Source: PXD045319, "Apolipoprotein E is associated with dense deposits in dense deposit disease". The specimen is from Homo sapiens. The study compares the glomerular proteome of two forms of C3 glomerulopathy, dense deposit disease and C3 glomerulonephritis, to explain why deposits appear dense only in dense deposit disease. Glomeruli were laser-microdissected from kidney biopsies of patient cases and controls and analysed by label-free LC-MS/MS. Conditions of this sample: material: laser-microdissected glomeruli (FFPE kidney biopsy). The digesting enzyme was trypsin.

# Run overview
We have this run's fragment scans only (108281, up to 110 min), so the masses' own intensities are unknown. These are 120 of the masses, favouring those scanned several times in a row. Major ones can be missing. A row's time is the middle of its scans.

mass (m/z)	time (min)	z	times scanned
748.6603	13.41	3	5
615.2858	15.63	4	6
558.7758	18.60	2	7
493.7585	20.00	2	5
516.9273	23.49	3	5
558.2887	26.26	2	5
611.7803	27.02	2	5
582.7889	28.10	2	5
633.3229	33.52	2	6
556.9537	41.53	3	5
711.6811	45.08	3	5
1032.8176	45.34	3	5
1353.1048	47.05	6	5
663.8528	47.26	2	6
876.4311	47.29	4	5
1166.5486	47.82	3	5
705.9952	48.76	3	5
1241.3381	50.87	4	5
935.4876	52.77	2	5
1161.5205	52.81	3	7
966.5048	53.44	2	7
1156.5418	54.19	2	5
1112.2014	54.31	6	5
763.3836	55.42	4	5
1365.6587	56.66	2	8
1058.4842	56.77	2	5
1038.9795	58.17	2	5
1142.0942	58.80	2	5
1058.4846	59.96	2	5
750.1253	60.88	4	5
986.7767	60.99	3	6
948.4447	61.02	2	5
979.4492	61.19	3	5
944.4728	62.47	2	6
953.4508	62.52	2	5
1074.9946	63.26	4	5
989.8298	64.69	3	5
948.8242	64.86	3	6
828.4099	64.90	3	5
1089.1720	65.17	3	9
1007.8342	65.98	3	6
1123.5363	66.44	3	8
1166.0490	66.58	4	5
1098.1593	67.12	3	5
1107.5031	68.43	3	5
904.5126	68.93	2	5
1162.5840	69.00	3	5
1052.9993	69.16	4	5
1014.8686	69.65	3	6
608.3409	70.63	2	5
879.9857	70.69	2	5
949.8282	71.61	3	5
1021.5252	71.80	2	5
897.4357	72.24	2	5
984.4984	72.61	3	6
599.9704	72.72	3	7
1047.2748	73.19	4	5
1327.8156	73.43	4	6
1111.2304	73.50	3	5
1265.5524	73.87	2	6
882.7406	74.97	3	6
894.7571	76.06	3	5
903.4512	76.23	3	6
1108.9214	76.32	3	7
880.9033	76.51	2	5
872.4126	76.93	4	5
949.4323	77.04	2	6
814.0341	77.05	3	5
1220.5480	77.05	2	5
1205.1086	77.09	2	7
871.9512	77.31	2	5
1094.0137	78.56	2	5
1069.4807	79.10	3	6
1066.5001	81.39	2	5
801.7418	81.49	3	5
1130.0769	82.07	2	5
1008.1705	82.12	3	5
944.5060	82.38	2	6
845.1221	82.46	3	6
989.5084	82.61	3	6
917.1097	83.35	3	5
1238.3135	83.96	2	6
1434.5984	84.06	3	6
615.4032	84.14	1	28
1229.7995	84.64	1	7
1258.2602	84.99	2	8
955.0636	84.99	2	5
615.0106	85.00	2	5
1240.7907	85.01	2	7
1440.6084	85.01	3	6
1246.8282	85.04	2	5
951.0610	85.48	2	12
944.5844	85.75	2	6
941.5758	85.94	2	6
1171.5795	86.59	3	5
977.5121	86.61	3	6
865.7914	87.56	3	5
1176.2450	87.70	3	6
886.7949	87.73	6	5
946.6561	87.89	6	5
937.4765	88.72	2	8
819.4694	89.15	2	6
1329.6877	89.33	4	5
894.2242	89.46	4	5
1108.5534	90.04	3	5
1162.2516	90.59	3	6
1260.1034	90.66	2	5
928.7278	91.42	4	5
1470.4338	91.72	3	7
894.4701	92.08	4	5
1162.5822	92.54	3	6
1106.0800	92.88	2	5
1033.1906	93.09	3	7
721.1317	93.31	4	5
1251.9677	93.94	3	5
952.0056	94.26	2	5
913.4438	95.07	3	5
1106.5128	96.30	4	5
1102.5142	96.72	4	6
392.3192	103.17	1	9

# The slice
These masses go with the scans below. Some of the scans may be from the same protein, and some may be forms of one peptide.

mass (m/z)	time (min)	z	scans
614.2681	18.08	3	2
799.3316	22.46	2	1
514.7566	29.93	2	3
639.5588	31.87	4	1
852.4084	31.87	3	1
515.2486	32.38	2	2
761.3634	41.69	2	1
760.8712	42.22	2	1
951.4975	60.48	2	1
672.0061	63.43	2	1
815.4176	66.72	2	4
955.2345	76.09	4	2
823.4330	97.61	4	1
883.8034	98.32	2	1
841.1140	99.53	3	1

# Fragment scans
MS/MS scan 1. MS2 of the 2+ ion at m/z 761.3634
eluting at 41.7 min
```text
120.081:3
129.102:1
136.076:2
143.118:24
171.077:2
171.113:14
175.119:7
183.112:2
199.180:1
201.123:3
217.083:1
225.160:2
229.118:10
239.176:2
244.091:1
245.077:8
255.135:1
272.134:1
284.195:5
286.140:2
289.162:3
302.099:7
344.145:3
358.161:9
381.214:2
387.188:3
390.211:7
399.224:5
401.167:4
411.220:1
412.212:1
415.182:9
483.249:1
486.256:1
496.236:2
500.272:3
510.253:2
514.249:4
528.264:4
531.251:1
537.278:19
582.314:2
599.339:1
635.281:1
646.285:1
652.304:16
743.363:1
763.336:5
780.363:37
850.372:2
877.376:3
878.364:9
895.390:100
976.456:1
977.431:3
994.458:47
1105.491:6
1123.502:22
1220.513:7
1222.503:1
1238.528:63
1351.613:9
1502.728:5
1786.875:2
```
Labelled peaks: y7 at 895.39, y10 at 1238.53, y8 at 994.46, y6 at 780.36, a2 at 143.12, y9 at 1123.50, y4 at 537.28, y5 at 652.30, b2 at 171.11, int. ID at 229.12, int. IDE at 358.16, y7-NH3 at 878.36, y11 at 1351.61, int. DE at 245.08, y10-H2O at 1220.51, y1 at 175.12, y3 at 390.21, y9-H2O at 1105.49, y6-NH3 at 763.34, b4 at 399.22, b3 at 284.20, b5 at 528.26, int. ID-CO at 201.12, a5 at 500.27, imm F at 120.08, y2 at 289.16, y8-NH3 at 977.43, int. DEV at 344.15, y7-H2O at 877.38, b4-H2O at 381.21, b5-H2O at 510.25, y2-NH3 at 272.13, int. N[Deamidated]Q at 244.09, int. DE-CO at 217.08, y5-NH3 at 635.28, y8-H2O at 976.46
Leading candidate: GLIDEVN[Deamidated]QDFTNR
Confidence in the match: 98%
Source protein: Fibrinogen alpha chain (FGA, P02671)

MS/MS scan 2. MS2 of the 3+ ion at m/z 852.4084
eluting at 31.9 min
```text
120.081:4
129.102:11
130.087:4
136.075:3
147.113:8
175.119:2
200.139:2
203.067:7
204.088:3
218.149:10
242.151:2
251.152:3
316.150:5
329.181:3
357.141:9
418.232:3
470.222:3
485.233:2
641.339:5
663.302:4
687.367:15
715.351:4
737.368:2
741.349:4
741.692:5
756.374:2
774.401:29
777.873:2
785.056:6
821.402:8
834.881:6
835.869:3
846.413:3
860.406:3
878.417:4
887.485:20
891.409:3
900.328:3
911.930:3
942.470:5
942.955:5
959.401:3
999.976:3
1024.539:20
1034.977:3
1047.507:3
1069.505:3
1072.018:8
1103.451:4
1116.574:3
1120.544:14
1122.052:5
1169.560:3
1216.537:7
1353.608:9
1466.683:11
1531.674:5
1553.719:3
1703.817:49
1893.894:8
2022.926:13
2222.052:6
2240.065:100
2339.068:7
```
Labelled peaks: y22 at 2240.07, y8 at 774.40, y10 at 1024.54, y9 at 887.49, y7 at 687.37, y22++ at 1120.54, y1-H2O at 129.10, y2 at 218.15, int. PGSD at 357.14, y21++ at 1072.02, y1 at 147.11, b2 at 203.07, y22-H2O at 2222.05, y23+++ at 785.06, b16++ at 834.88, y13++ at 641.34, y18++ at 942.47, b15 at 1531.67, b3 at 316.15, y1-NH3 at 130.09, y17++ at 878.42, b21++ at 1069.51, b23++ at 1169.56, y20-NH3++ at 1034.98, y4 at 418.23, y19++ at 999.98, b17++ at 891.41, prec-H2O+++ at 846.41, b5 at 470.22, y3-H2O at 329.18, int. LH at 251.15, int. PGSDK at 485.23, y2-H2O at 200.14, y8-H2O at 756.37
Leading candidate: SDLPGSDKDTEESGLHLSPTAAEAK
Confidence in the match: 99%
Source protein: Isoform 2 of Na(+)/H(+) exchange regulatory cofactor NHE-RF2 (NHERF2, Q15599-2)

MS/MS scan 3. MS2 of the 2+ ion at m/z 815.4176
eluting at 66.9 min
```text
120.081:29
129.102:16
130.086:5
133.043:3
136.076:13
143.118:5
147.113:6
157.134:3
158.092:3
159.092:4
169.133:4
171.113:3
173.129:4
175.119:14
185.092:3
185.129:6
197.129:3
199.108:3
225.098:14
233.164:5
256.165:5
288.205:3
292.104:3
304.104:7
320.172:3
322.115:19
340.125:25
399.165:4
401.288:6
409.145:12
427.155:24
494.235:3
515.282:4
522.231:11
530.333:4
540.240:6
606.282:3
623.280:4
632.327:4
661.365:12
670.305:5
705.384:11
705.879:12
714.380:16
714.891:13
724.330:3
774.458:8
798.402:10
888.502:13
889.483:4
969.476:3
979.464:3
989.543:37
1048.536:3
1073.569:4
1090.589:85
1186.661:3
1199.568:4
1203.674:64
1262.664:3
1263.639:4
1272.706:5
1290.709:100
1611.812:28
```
Labelled peaks: y11 at 1290.71, y9 at 1090.59, y10 at 1203.67, y8 at 989.54, b3 at 340.13, b4 at 427.16, b3-H2O at 322.12, y12++ at 714.38, y1 at 175.12, int. SH at 225.10, y7 at 888.50, y5 at 661.37, b4-H2O at 409.15, y12-NH3++ at 705.88, y12-H2O++ at 705.38, b5-H2O at 522.23, y6 at 774.46, b5 at 540.24, y3 at 401.29, y11-H2O at 1272.71, b6-H2O at 623.28, y9-NH3 at 1073.57, a4 at 399.17, y4 at 530.33, b9 at 969.48, y10-NH3 at 1186.66, y1-NH3 at 158.09, b7-H2O at 724.33, y2 at 288.21, b11-H2O++ at 606.28
Leading candidate: DSHSLTTNIMEILR
Confidence in the match: 99%
Source protein: Fibrinogen alpha chain (FGA, P02671)

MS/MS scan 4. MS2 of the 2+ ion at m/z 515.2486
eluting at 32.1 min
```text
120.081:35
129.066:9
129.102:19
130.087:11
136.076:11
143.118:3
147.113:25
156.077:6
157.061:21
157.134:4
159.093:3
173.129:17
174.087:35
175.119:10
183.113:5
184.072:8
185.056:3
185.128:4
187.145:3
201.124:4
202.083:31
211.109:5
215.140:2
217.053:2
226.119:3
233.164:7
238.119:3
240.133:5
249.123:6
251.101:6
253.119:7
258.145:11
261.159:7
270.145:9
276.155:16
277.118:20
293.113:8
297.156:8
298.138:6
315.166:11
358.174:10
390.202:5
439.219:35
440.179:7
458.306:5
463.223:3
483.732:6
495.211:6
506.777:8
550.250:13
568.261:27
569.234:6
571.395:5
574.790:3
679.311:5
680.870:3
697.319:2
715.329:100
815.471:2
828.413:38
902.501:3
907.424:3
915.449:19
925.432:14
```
Labelled peaks: y5 at 715.33, y6 at 828.41, a2 at 174.09, y3 at 439.22, imm F at 120.08, b2 at 202.08, y4 at 568.26, y1 at 147.11, int. FE at 277.12, y1-H2O at 129.10, y7 at 915.45, int. SL-CO at 173.13, y2 at 276.16, y4-H2O at 550.25, y1-NH3 at 130.09, y2-H2O at 258.15, imm Y at 136.08, b3 at 315.17, int. EY at 293.11, b3-H2O at 297.16, b2-H2O at 184.07, int. LF-CO at 233.16, int. FEY at 440.18, int. LF at 261.16, int. FE-CO at 249.12, b3-NH3 at 298.14, int. LFE at 390.20, int. SL-H2O at 183.11, int. SL at 201.12, b2-NH3 at 185.06, y5-H2O at 697.32
Leading candidate: NSLFEYQ[Deamidated]K
Confidence in the match: 99%
Source protein: Fibrinogen alpha chain (FGA, P02671)

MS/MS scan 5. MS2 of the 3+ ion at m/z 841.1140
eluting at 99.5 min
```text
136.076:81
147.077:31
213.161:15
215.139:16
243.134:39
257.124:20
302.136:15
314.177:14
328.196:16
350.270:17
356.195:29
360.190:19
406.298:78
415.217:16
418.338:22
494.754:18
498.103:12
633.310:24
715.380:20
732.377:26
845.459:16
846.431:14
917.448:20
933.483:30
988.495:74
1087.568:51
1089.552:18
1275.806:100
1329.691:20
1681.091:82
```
Labelled peaks: imm Y at 136.08, b11 at 988.50, b12 at 1087.57, y2 at 147.08, b5 at 356.20, int. PVYMAA at 633.31, b8 at 715.38, b10 at 917.45, int. GAGA at 257.12, b14 at 1329.69, int. PVY at 360.19, int. LTAE at 415.22, int. TAE at 302.14, b9 at 846.43
Leading candidate: VGAGAPVYMAAVLEYLTAEILELAG
Confidence in the match: 90%
Source protein: Histone H2A type 2-A (H2AC18, Q6FI13) (or a close relative)

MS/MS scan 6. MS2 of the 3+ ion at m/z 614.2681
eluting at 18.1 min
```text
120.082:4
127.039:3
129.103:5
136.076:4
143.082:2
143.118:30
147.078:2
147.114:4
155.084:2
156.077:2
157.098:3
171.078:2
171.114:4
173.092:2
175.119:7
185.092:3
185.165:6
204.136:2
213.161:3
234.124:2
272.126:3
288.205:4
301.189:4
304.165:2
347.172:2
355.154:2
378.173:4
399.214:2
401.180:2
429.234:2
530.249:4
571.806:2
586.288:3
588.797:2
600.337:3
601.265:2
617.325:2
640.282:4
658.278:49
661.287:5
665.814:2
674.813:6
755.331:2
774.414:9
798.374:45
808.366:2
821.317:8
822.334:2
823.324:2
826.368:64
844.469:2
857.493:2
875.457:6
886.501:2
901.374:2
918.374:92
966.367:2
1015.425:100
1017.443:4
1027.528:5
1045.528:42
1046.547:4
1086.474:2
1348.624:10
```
Labelled peaks: y8 at 1015.43, y7 at 918.37, b8 at 826.37, b6 at 658.28, a8 at 798.37, y6 at 821.32, y1 at 175.12, y5 at 661.29, y4 at 530.25, b7++ at 378.17, y3 at 399.21, b7 at 755.33, b3 at 401.18, b8-H2O at 808.37, y9 at 1086.47, b5 at 601.27
Leading candidate: ERDEAGPAPPC[Carbamidomethyl]MMHSR
Confidence in the match: 99%
Source protein: Tubulointerstitial nephritis antigen-like (TINAGL1, Q9GZM7)

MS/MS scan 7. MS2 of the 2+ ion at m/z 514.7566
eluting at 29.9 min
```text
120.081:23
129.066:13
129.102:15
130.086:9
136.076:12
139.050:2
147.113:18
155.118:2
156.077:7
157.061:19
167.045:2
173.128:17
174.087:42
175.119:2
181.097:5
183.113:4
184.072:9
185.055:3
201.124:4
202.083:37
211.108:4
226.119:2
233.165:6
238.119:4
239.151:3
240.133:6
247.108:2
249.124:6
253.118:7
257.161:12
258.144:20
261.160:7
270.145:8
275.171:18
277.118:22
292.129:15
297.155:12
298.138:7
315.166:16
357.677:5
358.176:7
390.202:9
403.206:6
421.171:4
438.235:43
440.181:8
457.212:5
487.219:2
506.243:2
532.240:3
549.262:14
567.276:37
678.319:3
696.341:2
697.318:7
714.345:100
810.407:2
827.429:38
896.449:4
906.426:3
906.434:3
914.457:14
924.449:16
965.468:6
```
Relative to scan 4, this peptide measures about 0.98 Da lighter. The peaks in common include that scan's b2, b3 and y1. Moved by the same mass: that scan's y2 to 275.17, y3 to 438.24, y4 to 567.28, y5 to 714.35, y6 to 827.43.
Labelled peaks: y5 at 714.35, y3 at 438.24, a2 at 174.09, y6 at 827.43, y4 at 567.28, b2 at 202.08, imm F at 120.08, int. FE at 277.12, y2-NH3 at 258.14, y1 at 147.11, y2 at 275.17, int. SL-CO at 173.13, b3 at 315.17, y1-H2O at 129.10, int. YQ at 292.13, y7 at 914.46, y4-H2O at 549.26, b3-H2O at 297.16, imm Y at 136.08, y2-H2O at 257.16, y1-NH3 at 130.09, b2-H2O at 184.07, int. LFE at 390.20, int. FEY at 440.18, b3-NH3 at 298.14, int. LF at 261.16, y5-NH3 at 697.32, int. FE-CO at 249.12, int. LF-CO at 233.17, y5++ at 357.68, int. SL at 201.12, y7-H2O at 896.45, int. SL-H2O at 183.11, int. EYQ at 421.17, b2-NH3 at 185.06, y6-NH3 at 810.41, y5-H2O at 696.34, prec-NH3++ at 506.24
Leading candidate: NSLFEYQK
Confidence in the match: 99%
Source protein: Fibrinogen alpha chain (FGA, P02671)

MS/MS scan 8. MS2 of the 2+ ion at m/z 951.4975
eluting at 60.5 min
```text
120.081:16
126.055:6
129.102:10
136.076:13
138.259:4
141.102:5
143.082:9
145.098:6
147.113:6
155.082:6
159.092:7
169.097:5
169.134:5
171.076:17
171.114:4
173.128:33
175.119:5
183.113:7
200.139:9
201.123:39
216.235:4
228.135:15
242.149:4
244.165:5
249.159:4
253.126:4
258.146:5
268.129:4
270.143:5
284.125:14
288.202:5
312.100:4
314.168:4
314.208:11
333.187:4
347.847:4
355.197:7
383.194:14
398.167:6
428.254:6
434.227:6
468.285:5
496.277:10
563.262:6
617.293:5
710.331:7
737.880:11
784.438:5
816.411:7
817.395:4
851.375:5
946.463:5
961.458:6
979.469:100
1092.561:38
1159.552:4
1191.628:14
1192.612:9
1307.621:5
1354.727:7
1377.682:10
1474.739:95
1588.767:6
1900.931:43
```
Labelled peaks: y9 at 979.47, y14 at 1474.74, b2 at 201.12, y10 at 1092.56, a2 at 173.13, imm F at 120.08, int. LN at 228.14, y11 at 1191.63, int. PGE at 284.13, int. PGEV at 383.19, y14++ at 737.88, b3 at 314.21, y13 at 1377.68, y1-H2O at 129.10, int. PGEVL at 496.28, int. LN-CO at 200.14, b2-H2O at 183.11, y6 at 710.33, y1 at 147.11, int. PG at 155.08, b4 at 428.25, y5 at 563.26, int. NPGE at 398.17, y9-H2O at 961.46, y15 at 1588.77, y4 at 434.23, int. PTAFEA at 617.29, y2-H2O at 258.15, int. PTA at 270.14
Leading candidate: TVLNPGEVLPTAFEASEK
Confidence in the match: 99%
Source protein: Tubulointerstitial nephritis antigen-like (TINAGL1, Q9GZM7)

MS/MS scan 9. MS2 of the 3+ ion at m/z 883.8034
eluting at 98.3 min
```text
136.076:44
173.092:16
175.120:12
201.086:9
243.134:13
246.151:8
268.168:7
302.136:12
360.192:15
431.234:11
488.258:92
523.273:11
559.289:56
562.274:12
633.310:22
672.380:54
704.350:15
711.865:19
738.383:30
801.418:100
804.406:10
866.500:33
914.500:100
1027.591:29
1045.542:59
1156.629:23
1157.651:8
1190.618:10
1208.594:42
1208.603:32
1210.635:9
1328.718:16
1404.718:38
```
Labelled peaks: y9 at 914.50, y8 at 801.42, y5 at 488.26, b10 at 1045.54, y6 at 559.29, y7 at 672.38, imm Y at 136.08, b13-H2O at 1404.72, b11 at 1208.60, y10 at 1027.59, y11 at 1156.63, b6 at 633.31, y13 at 1328.72, int. TA at 173.09, int. PVY at 360.19, b7 at 704.35, int. LE at 243.13, int. TAE at 302.14, y1 at 175.12, b5 at 562.27, b4 at 431.23, y12-NH3 at 1210.64, int. AE at 201.09, y2 at 246.15, b3 at 268.17
Leading candidate: APVYMAAVLEYLTAEILELAGNAAR
Confidence in the match: 99%
Source protein: Histone H2A type 2-A (H2AC18, Q6FI13) (or a close relative)

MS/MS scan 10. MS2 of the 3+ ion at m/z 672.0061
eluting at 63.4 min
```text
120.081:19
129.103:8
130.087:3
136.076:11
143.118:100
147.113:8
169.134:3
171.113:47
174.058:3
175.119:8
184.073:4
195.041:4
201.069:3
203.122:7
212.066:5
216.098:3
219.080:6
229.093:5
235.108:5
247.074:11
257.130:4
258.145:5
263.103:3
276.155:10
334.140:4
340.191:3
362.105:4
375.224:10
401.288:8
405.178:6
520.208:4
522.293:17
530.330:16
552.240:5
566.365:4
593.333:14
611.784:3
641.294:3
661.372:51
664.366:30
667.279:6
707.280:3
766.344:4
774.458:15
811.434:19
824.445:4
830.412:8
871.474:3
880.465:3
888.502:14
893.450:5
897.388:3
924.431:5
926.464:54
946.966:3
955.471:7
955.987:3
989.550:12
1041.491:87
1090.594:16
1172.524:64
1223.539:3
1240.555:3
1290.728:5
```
Compared with scan 3, the neutral mass is about 384.18 Da heavier. The peaks in common include that scan's y3, y4, y5, y6, y7, y8, y9 and y11. Shifted by that mass: scan 3's b5 to 924.43 (b8 here).
Labelled peaks: y5 at 661.37, y4 at 530.33, y9 at 1090.59, y6 at 774.46, y7 at 888.50, y10-H2O++ at 593.33, y8 at 989.55, y3 at 401.29, y1 at 175.12, y11 at 1290.73, b8 at 924.43, b2 at 229.09, b2-NH3 at 212.07, b11-NH3 at 1223.54, b11-H2O++ at 611.78, y7-NH3 at 871.47, b6-NH3 at 707.28, b11 at 1240.56
Leading candidate: NNK[Formyl]DSHSLTTNIMEILR
Confidence in the match: 85%
Source protein: Fibrinogen alpha chain (FGA, P02671)

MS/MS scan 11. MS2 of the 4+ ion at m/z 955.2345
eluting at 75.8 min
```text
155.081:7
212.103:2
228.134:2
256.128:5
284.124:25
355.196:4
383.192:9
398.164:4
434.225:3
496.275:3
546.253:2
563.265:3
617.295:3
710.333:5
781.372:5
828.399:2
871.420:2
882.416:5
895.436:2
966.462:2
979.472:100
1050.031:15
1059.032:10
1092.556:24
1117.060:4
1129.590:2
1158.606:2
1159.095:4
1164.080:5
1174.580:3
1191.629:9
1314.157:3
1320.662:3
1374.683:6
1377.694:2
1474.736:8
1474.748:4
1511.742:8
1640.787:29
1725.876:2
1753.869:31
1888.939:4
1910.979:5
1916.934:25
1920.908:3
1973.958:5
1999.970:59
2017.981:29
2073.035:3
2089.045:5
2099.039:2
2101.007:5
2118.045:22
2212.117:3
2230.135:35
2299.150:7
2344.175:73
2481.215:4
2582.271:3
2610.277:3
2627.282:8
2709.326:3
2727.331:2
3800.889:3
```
Relative to scan 8, the neutral mass is about 1915.93 Da heavier. Recurring here: that scan's y4, y5, y6, y9, y10, y11, y13 and y14. Moved by the same mass: scan 8's b3 to 2230.14 (b20 here), b4 to 2344.18 (b21 here).
Labelled peaks: y9 at 979.47, b21 at 2344.18, b18-H2O at 1999.97, b20 at 2230.14, b16 at 1753.87, b18 at 2017.98, b15 at 1640.79, b17 at 1916.93, int. PGE at 284.12, y10 at 1092.56, b19-H2O++ at 1050.03, b19++ at 1059.03, int. PGEV at 383.19, y11 at 1191.63, b24 at 2627.28, b14 at 1511.74, int. PG at 155.08, b13 at 1374.68, b21-NH3++ at 1164.08, y7 at 781.37, y8 at 882.42, y6 at 710.33, int. NPGE at 398.16, a17 at 1888.94, b23-NH3 at 2481.22, y14 at 1474.75, b20-H2O at 2212.12, b24-NH3 at 2610.28, int. PGEVL at 496.28, int. PTAFEA at 617.30, y12 at 1320.66, b24++ at 1314.16, y5 at 563.27, y4 at 434.23, b25-NH3 at 2709.33, int. LN at 228.13, b19-H2O at 2099.04, a16 at 1725.88, int. NP at 212.10, int. PTAFE at 546.25, y13 at 1377.69, b11 at 1129.59
Leading candidate: LGTIRPSSSVMNMHEIYTVLNPGEVLPTAFEASEK
Confidence in the match: 99%
Source protein: Tubulointerstitial nephritis antigen-like (TINAGL1, Q9GZM7)

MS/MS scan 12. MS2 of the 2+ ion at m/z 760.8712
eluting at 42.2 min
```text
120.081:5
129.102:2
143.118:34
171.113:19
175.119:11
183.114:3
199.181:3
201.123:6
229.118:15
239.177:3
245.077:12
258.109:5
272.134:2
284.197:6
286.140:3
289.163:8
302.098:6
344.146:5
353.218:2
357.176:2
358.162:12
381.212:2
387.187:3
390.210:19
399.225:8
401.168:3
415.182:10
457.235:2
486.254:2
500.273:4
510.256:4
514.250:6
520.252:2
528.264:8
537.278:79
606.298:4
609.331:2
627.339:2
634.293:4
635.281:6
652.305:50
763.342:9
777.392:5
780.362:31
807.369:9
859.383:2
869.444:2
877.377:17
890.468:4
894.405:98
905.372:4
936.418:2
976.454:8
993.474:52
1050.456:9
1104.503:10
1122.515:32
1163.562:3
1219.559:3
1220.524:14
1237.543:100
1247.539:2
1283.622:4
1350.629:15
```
Against scan 1, this peptide measures about 0.98 Da lighter. Shared peaks include scan 1's b4, b5, y1, y2, y3, y4, y5 and y6. Shifted by that mass: scan 1's y7 to 894.41, y8 to 993.47, y9 to 1122.52, y10 to 1237.54, y11 to 1350.63.
Labelled peaks: y10 at 1237.54, y7 at 894.41, y4 at 537.28, y8 at 993.47, y5 at 652.31, a2 at 143.12, y9 at 1122.52, y6 at 780.36, y3 at 390.21, b2 at 171.11, y7-NH3 at 877.38, y11 at 1350.63, int. ID at 229.12, y10-NH3 at 1220.52, int. IDE at 358.16, int. DE at 245.08, y1 at 175.12, y9-H2O at 1104.50, y6-NH3 at 763.34, y8-NH3 at 976.45, b4 at 399.23, b5 at 528.26, y2 at 289.16, b3 at 284.20, int. ID-CO at 201.12, y5-NH3 at 635.28, int. DEV at 344.15, imm F at 120.08, y5-H2O at 634.29, a5 at 500.27, b5-H2O at 510.26, b4-H2O at 381.21, y4-NH3 at 520.25, b8 at 869.44, b6 at 627.34, y2-NH3 at 272.13
Leading candidate: GLIDEVNQDFTNR
Confidence in the match: 99%
Source protein: Fibrinogen alpha chain (FGA, P02671)

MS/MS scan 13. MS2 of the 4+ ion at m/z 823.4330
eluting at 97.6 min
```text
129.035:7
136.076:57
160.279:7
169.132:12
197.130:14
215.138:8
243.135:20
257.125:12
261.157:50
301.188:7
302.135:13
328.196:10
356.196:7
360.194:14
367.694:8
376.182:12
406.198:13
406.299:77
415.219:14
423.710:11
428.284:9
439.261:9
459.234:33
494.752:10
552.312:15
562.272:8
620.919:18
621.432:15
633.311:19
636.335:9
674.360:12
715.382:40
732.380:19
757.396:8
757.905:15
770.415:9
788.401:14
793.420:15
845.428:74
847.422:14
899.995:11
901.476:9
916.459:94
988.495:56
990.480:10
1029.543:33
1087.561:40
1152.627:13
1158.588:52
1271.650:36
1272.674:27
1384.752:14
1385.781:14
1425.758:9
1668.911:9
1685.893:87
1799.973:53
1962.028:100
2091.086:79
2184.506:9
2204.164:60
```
Compared with scan 5, this peptide measures about 769.38 Da heavier. The peaks in common include scan 5's b5, b8, b11 and b12. Moved by the same mass: scan 5's y2 to 916.46 (y9 here).
Labelled peaks: y18 at 1962.03, y9 at 916.46, y16 at 1685.89, y19 at 2091.09, y8 at 845.43, y20 at 2204.16, imm Y at 136.08, b11 at 988.50, y11 at 1158.59, y2 at 261.16, b8 at 715.38, b12 at 1087.56, y12 at 1271.65, y10 at 1029.54, int. LE at 243.14, int. PVYMAA at 633.31, b7 at 552.31, int. PVY at 360.19, int. LTAE at 415.22, y7 at 788.40, int. PV at 197.13, y13 at 1384.75, int. TAE at 302.14, int. LEY at 406.20, y6 at 674.36, int. NAA at 257.13, y3 at 376.18, int. PV-CO at 169.13, y17++ at 900.00, a5 at 328.20, y12++ at 636.34, int. PVYMA at 562.27, int. LT at 215.14, y14++ at 757.40, b5 at 356.20
Leading candidate: VGAGAPVYMAAVLEYLTAEILELAGNAARDNK
Confidence in the match: 99%
Source protein: Histone H2A type 2-A (H2AC18, Q6FI13) (or a close relative)

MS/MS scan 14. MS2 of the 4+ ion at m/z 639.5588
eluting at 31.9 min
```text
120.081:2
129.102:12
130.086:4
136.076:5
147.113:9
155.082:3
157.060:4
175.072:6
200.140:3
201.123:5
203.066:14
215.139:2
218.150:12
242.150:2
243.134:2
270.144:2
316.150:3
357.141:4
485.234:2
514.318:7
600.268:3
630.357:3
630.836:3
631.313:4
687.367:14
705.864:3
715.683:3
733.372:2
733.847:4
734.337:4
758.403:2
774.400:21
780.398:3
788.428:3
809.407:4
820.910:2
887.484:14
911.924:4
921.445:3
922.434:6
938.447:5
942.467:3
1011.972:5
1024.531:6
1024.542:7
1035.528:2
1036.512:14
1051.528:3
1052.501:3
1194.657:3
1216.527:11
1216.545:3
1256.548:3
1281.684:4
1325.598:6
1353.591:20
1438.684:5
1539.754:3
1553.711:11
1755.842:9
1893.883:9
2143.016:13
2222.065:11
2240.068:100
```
The same neutral mass as scan 2, at another charge and at about the same time. The peaks in common include scan 2's y1, y2, y7, y8, y9, y10, y18++ and y22.
Labelled peaks: y22 at 2240.07, y8 at 774.40, y9 at 887.48, y7 at 687.37, b2 at 203.07, y21 at 2143.02, y1-H2O at 129.10, y2 at 218.15, y22-H2O at 2222.07, y17 at 1755.84, y1 at 147.11, y10 at 1024.54, a2 at 175.07, y2-NH3 at 201.12, y1-NH3 at 130.09, int. PGSD at 357.14, y13 at 1281.68, b3 at 316.15, int. PG at 155.08, y18++ at 942.47, y15 at 1539.75, y2-H2O at 200.14, y14++ at 705.86, y12 at 1194.66, int. PTA at 270.14, y16++ at 820.91, int. PGSDK at 485.23
Leading candidate: SDLPGSDKDTEESGLHLSPTAAEAK
Confidence in the match: 99%
Source protein: Isoform 2 of Na(+)/H(+) exchange regulatory cofactor NHE-RF2 (NHERF2, Q15599-2)

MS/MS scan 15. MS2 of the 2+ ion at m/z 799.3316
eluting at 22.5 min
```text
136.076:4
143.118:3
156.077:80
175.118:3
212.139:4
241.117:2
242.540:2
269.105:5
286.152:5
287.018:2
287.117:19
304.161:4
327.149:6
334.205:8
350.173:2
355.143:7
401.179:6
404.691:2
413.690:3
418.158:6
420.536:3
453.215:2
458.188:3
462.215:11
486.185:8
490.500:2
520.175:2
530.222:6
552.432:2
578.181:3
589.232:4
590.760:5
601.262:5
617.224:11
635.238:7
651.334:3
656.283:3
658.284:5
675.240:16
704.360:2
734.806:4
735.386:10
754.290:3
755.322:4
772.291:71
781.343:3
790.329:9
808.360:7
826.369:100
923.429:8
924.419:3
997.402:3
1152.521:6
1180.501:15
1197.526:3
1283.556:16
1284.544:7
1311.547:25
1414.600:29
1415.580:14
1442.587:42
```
Relative to scan 6, this peptide measures about 243.13 Da lighter. Shared peaks include that scan's b3, b5, b6, b7 and b8. Shifted by that mass: scan 6's y3 to 156.08 (y1 here), y4 to 287.12 (y2 here), y5 to 418.16 (y3 here), y6 to 578.18 (y4 here), y7 to 675.24 (y5 here).
Labelled peaks: b8 at 826.37, y1 at 156.08, y6 at 772.29, b13 at 1442.59, a13 at 1414.60, b12 at 1311.55, y2 at 287.12, y5 at 675.24, a12 at 1283.56, b11 at 1180.50, int. PPC[Carbamidomethyl]MM at 617.22, b9++ at 462.22, prec-H2O++ at 790.33, b9 at 923.43, int. PPC[Carbamidomethyl]M at 486.19, b8-H2O at 808.36, int. PPC[Carbamidomethyl] at 355.14, y3 at 418.16, b3 at 401.18, b4 at 530.22, b11++ at 590.76, b5 at 601.26, y2-H2O at 269.11, b6 at 658.28, b2 at 286.15, b7 at 755.32, y13++ at 734.81, y9 at 997.40, b8++ at 413.69, y4 at 578.18, b12++ at 656.28, b9-H2O++ at 453.22, b8-H2O++ at 404.69, int. PC[Carbamidomethyl]MM at 520.18
Leading candidate: ERDEAGPAPPC[Carbamidomethyl]MMH
Confidence in the match: 99%
Source protein: Tubulointerstitial nephritis antigen-like (TINAGL1, Q9GZM7)

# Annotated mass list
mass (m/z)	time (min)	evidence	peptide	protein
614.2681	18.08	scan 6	ERDEAGPAPPC[Carbamidomethyl]MMHSR	TINAGL1
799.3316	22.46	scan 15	ERDEAGPAPPC[Carbamidomethyl]MMH	TINAGL1
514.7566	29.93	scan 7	NSLFEYQK	FGA
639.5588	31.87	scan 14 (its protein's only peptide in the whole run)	SDLPGSDKDTEESGLHLSPTAAEAK	NHERF2 (rests on one peptide)
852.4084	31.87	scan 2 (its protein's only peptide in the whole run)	SDLPGSDKDTEESGLHLSPTAAEAK	NHERF2 (rests on one peptide)
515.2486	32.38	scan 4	NSLFEYQ[Deamidated]K	FGA
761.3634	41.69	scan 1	GLIDEVN[Deamidated]QDFTNR	FGA
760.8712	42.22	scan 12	GLIDEVNQDFTNR	FGA
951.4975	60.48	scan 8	TVLNPGEVLPTAFEASEK	TINAGL1
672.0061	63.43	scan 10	NNK[Formyl]DSHSLTTNIMEILR	FGA
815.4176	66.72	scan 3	DSHSLTTNIMEILR	FGA
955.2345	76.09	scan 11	LGTIRPSSSVMNMHEIYTVLNPGEVLPTAFEASEK	TINAGL1
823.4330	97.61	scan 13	VGAGAPVYMAAVLEYLTAEILELAGNAARDNK	H2AC18 (or a close relative)
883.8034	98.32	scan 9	APVYMAAVLEYLTAEILELAGNAAR	H2AC18 (or a close relative)
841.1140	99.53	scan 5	VGAGAPVYMAAVLEYLTAEILELAG	H2AC18 (or a close relative)

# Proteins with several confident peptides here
- Scans 1, 3, 4, 7, 10 and 12: 4 peptides of Fibrinogen alpha chain (FGA, P02671). These scans cover residues 72-84 and 90-114 of its 866 residues.
- Scans 5, 9 and 13: 3 peptides of Histone H2A type 2-A (H2AC18, Q6FI13). These scans cover residues 44-75 of its 130 residues. Each could also come from a close relative.
- Scans 6, 8, 11 and 15: 4 peptides of Tubulointerstitial nephritis antigen-like (TINAGL1, Q9GZM7). These scans cover residues 178-212 and 299-314 of its 467 residues.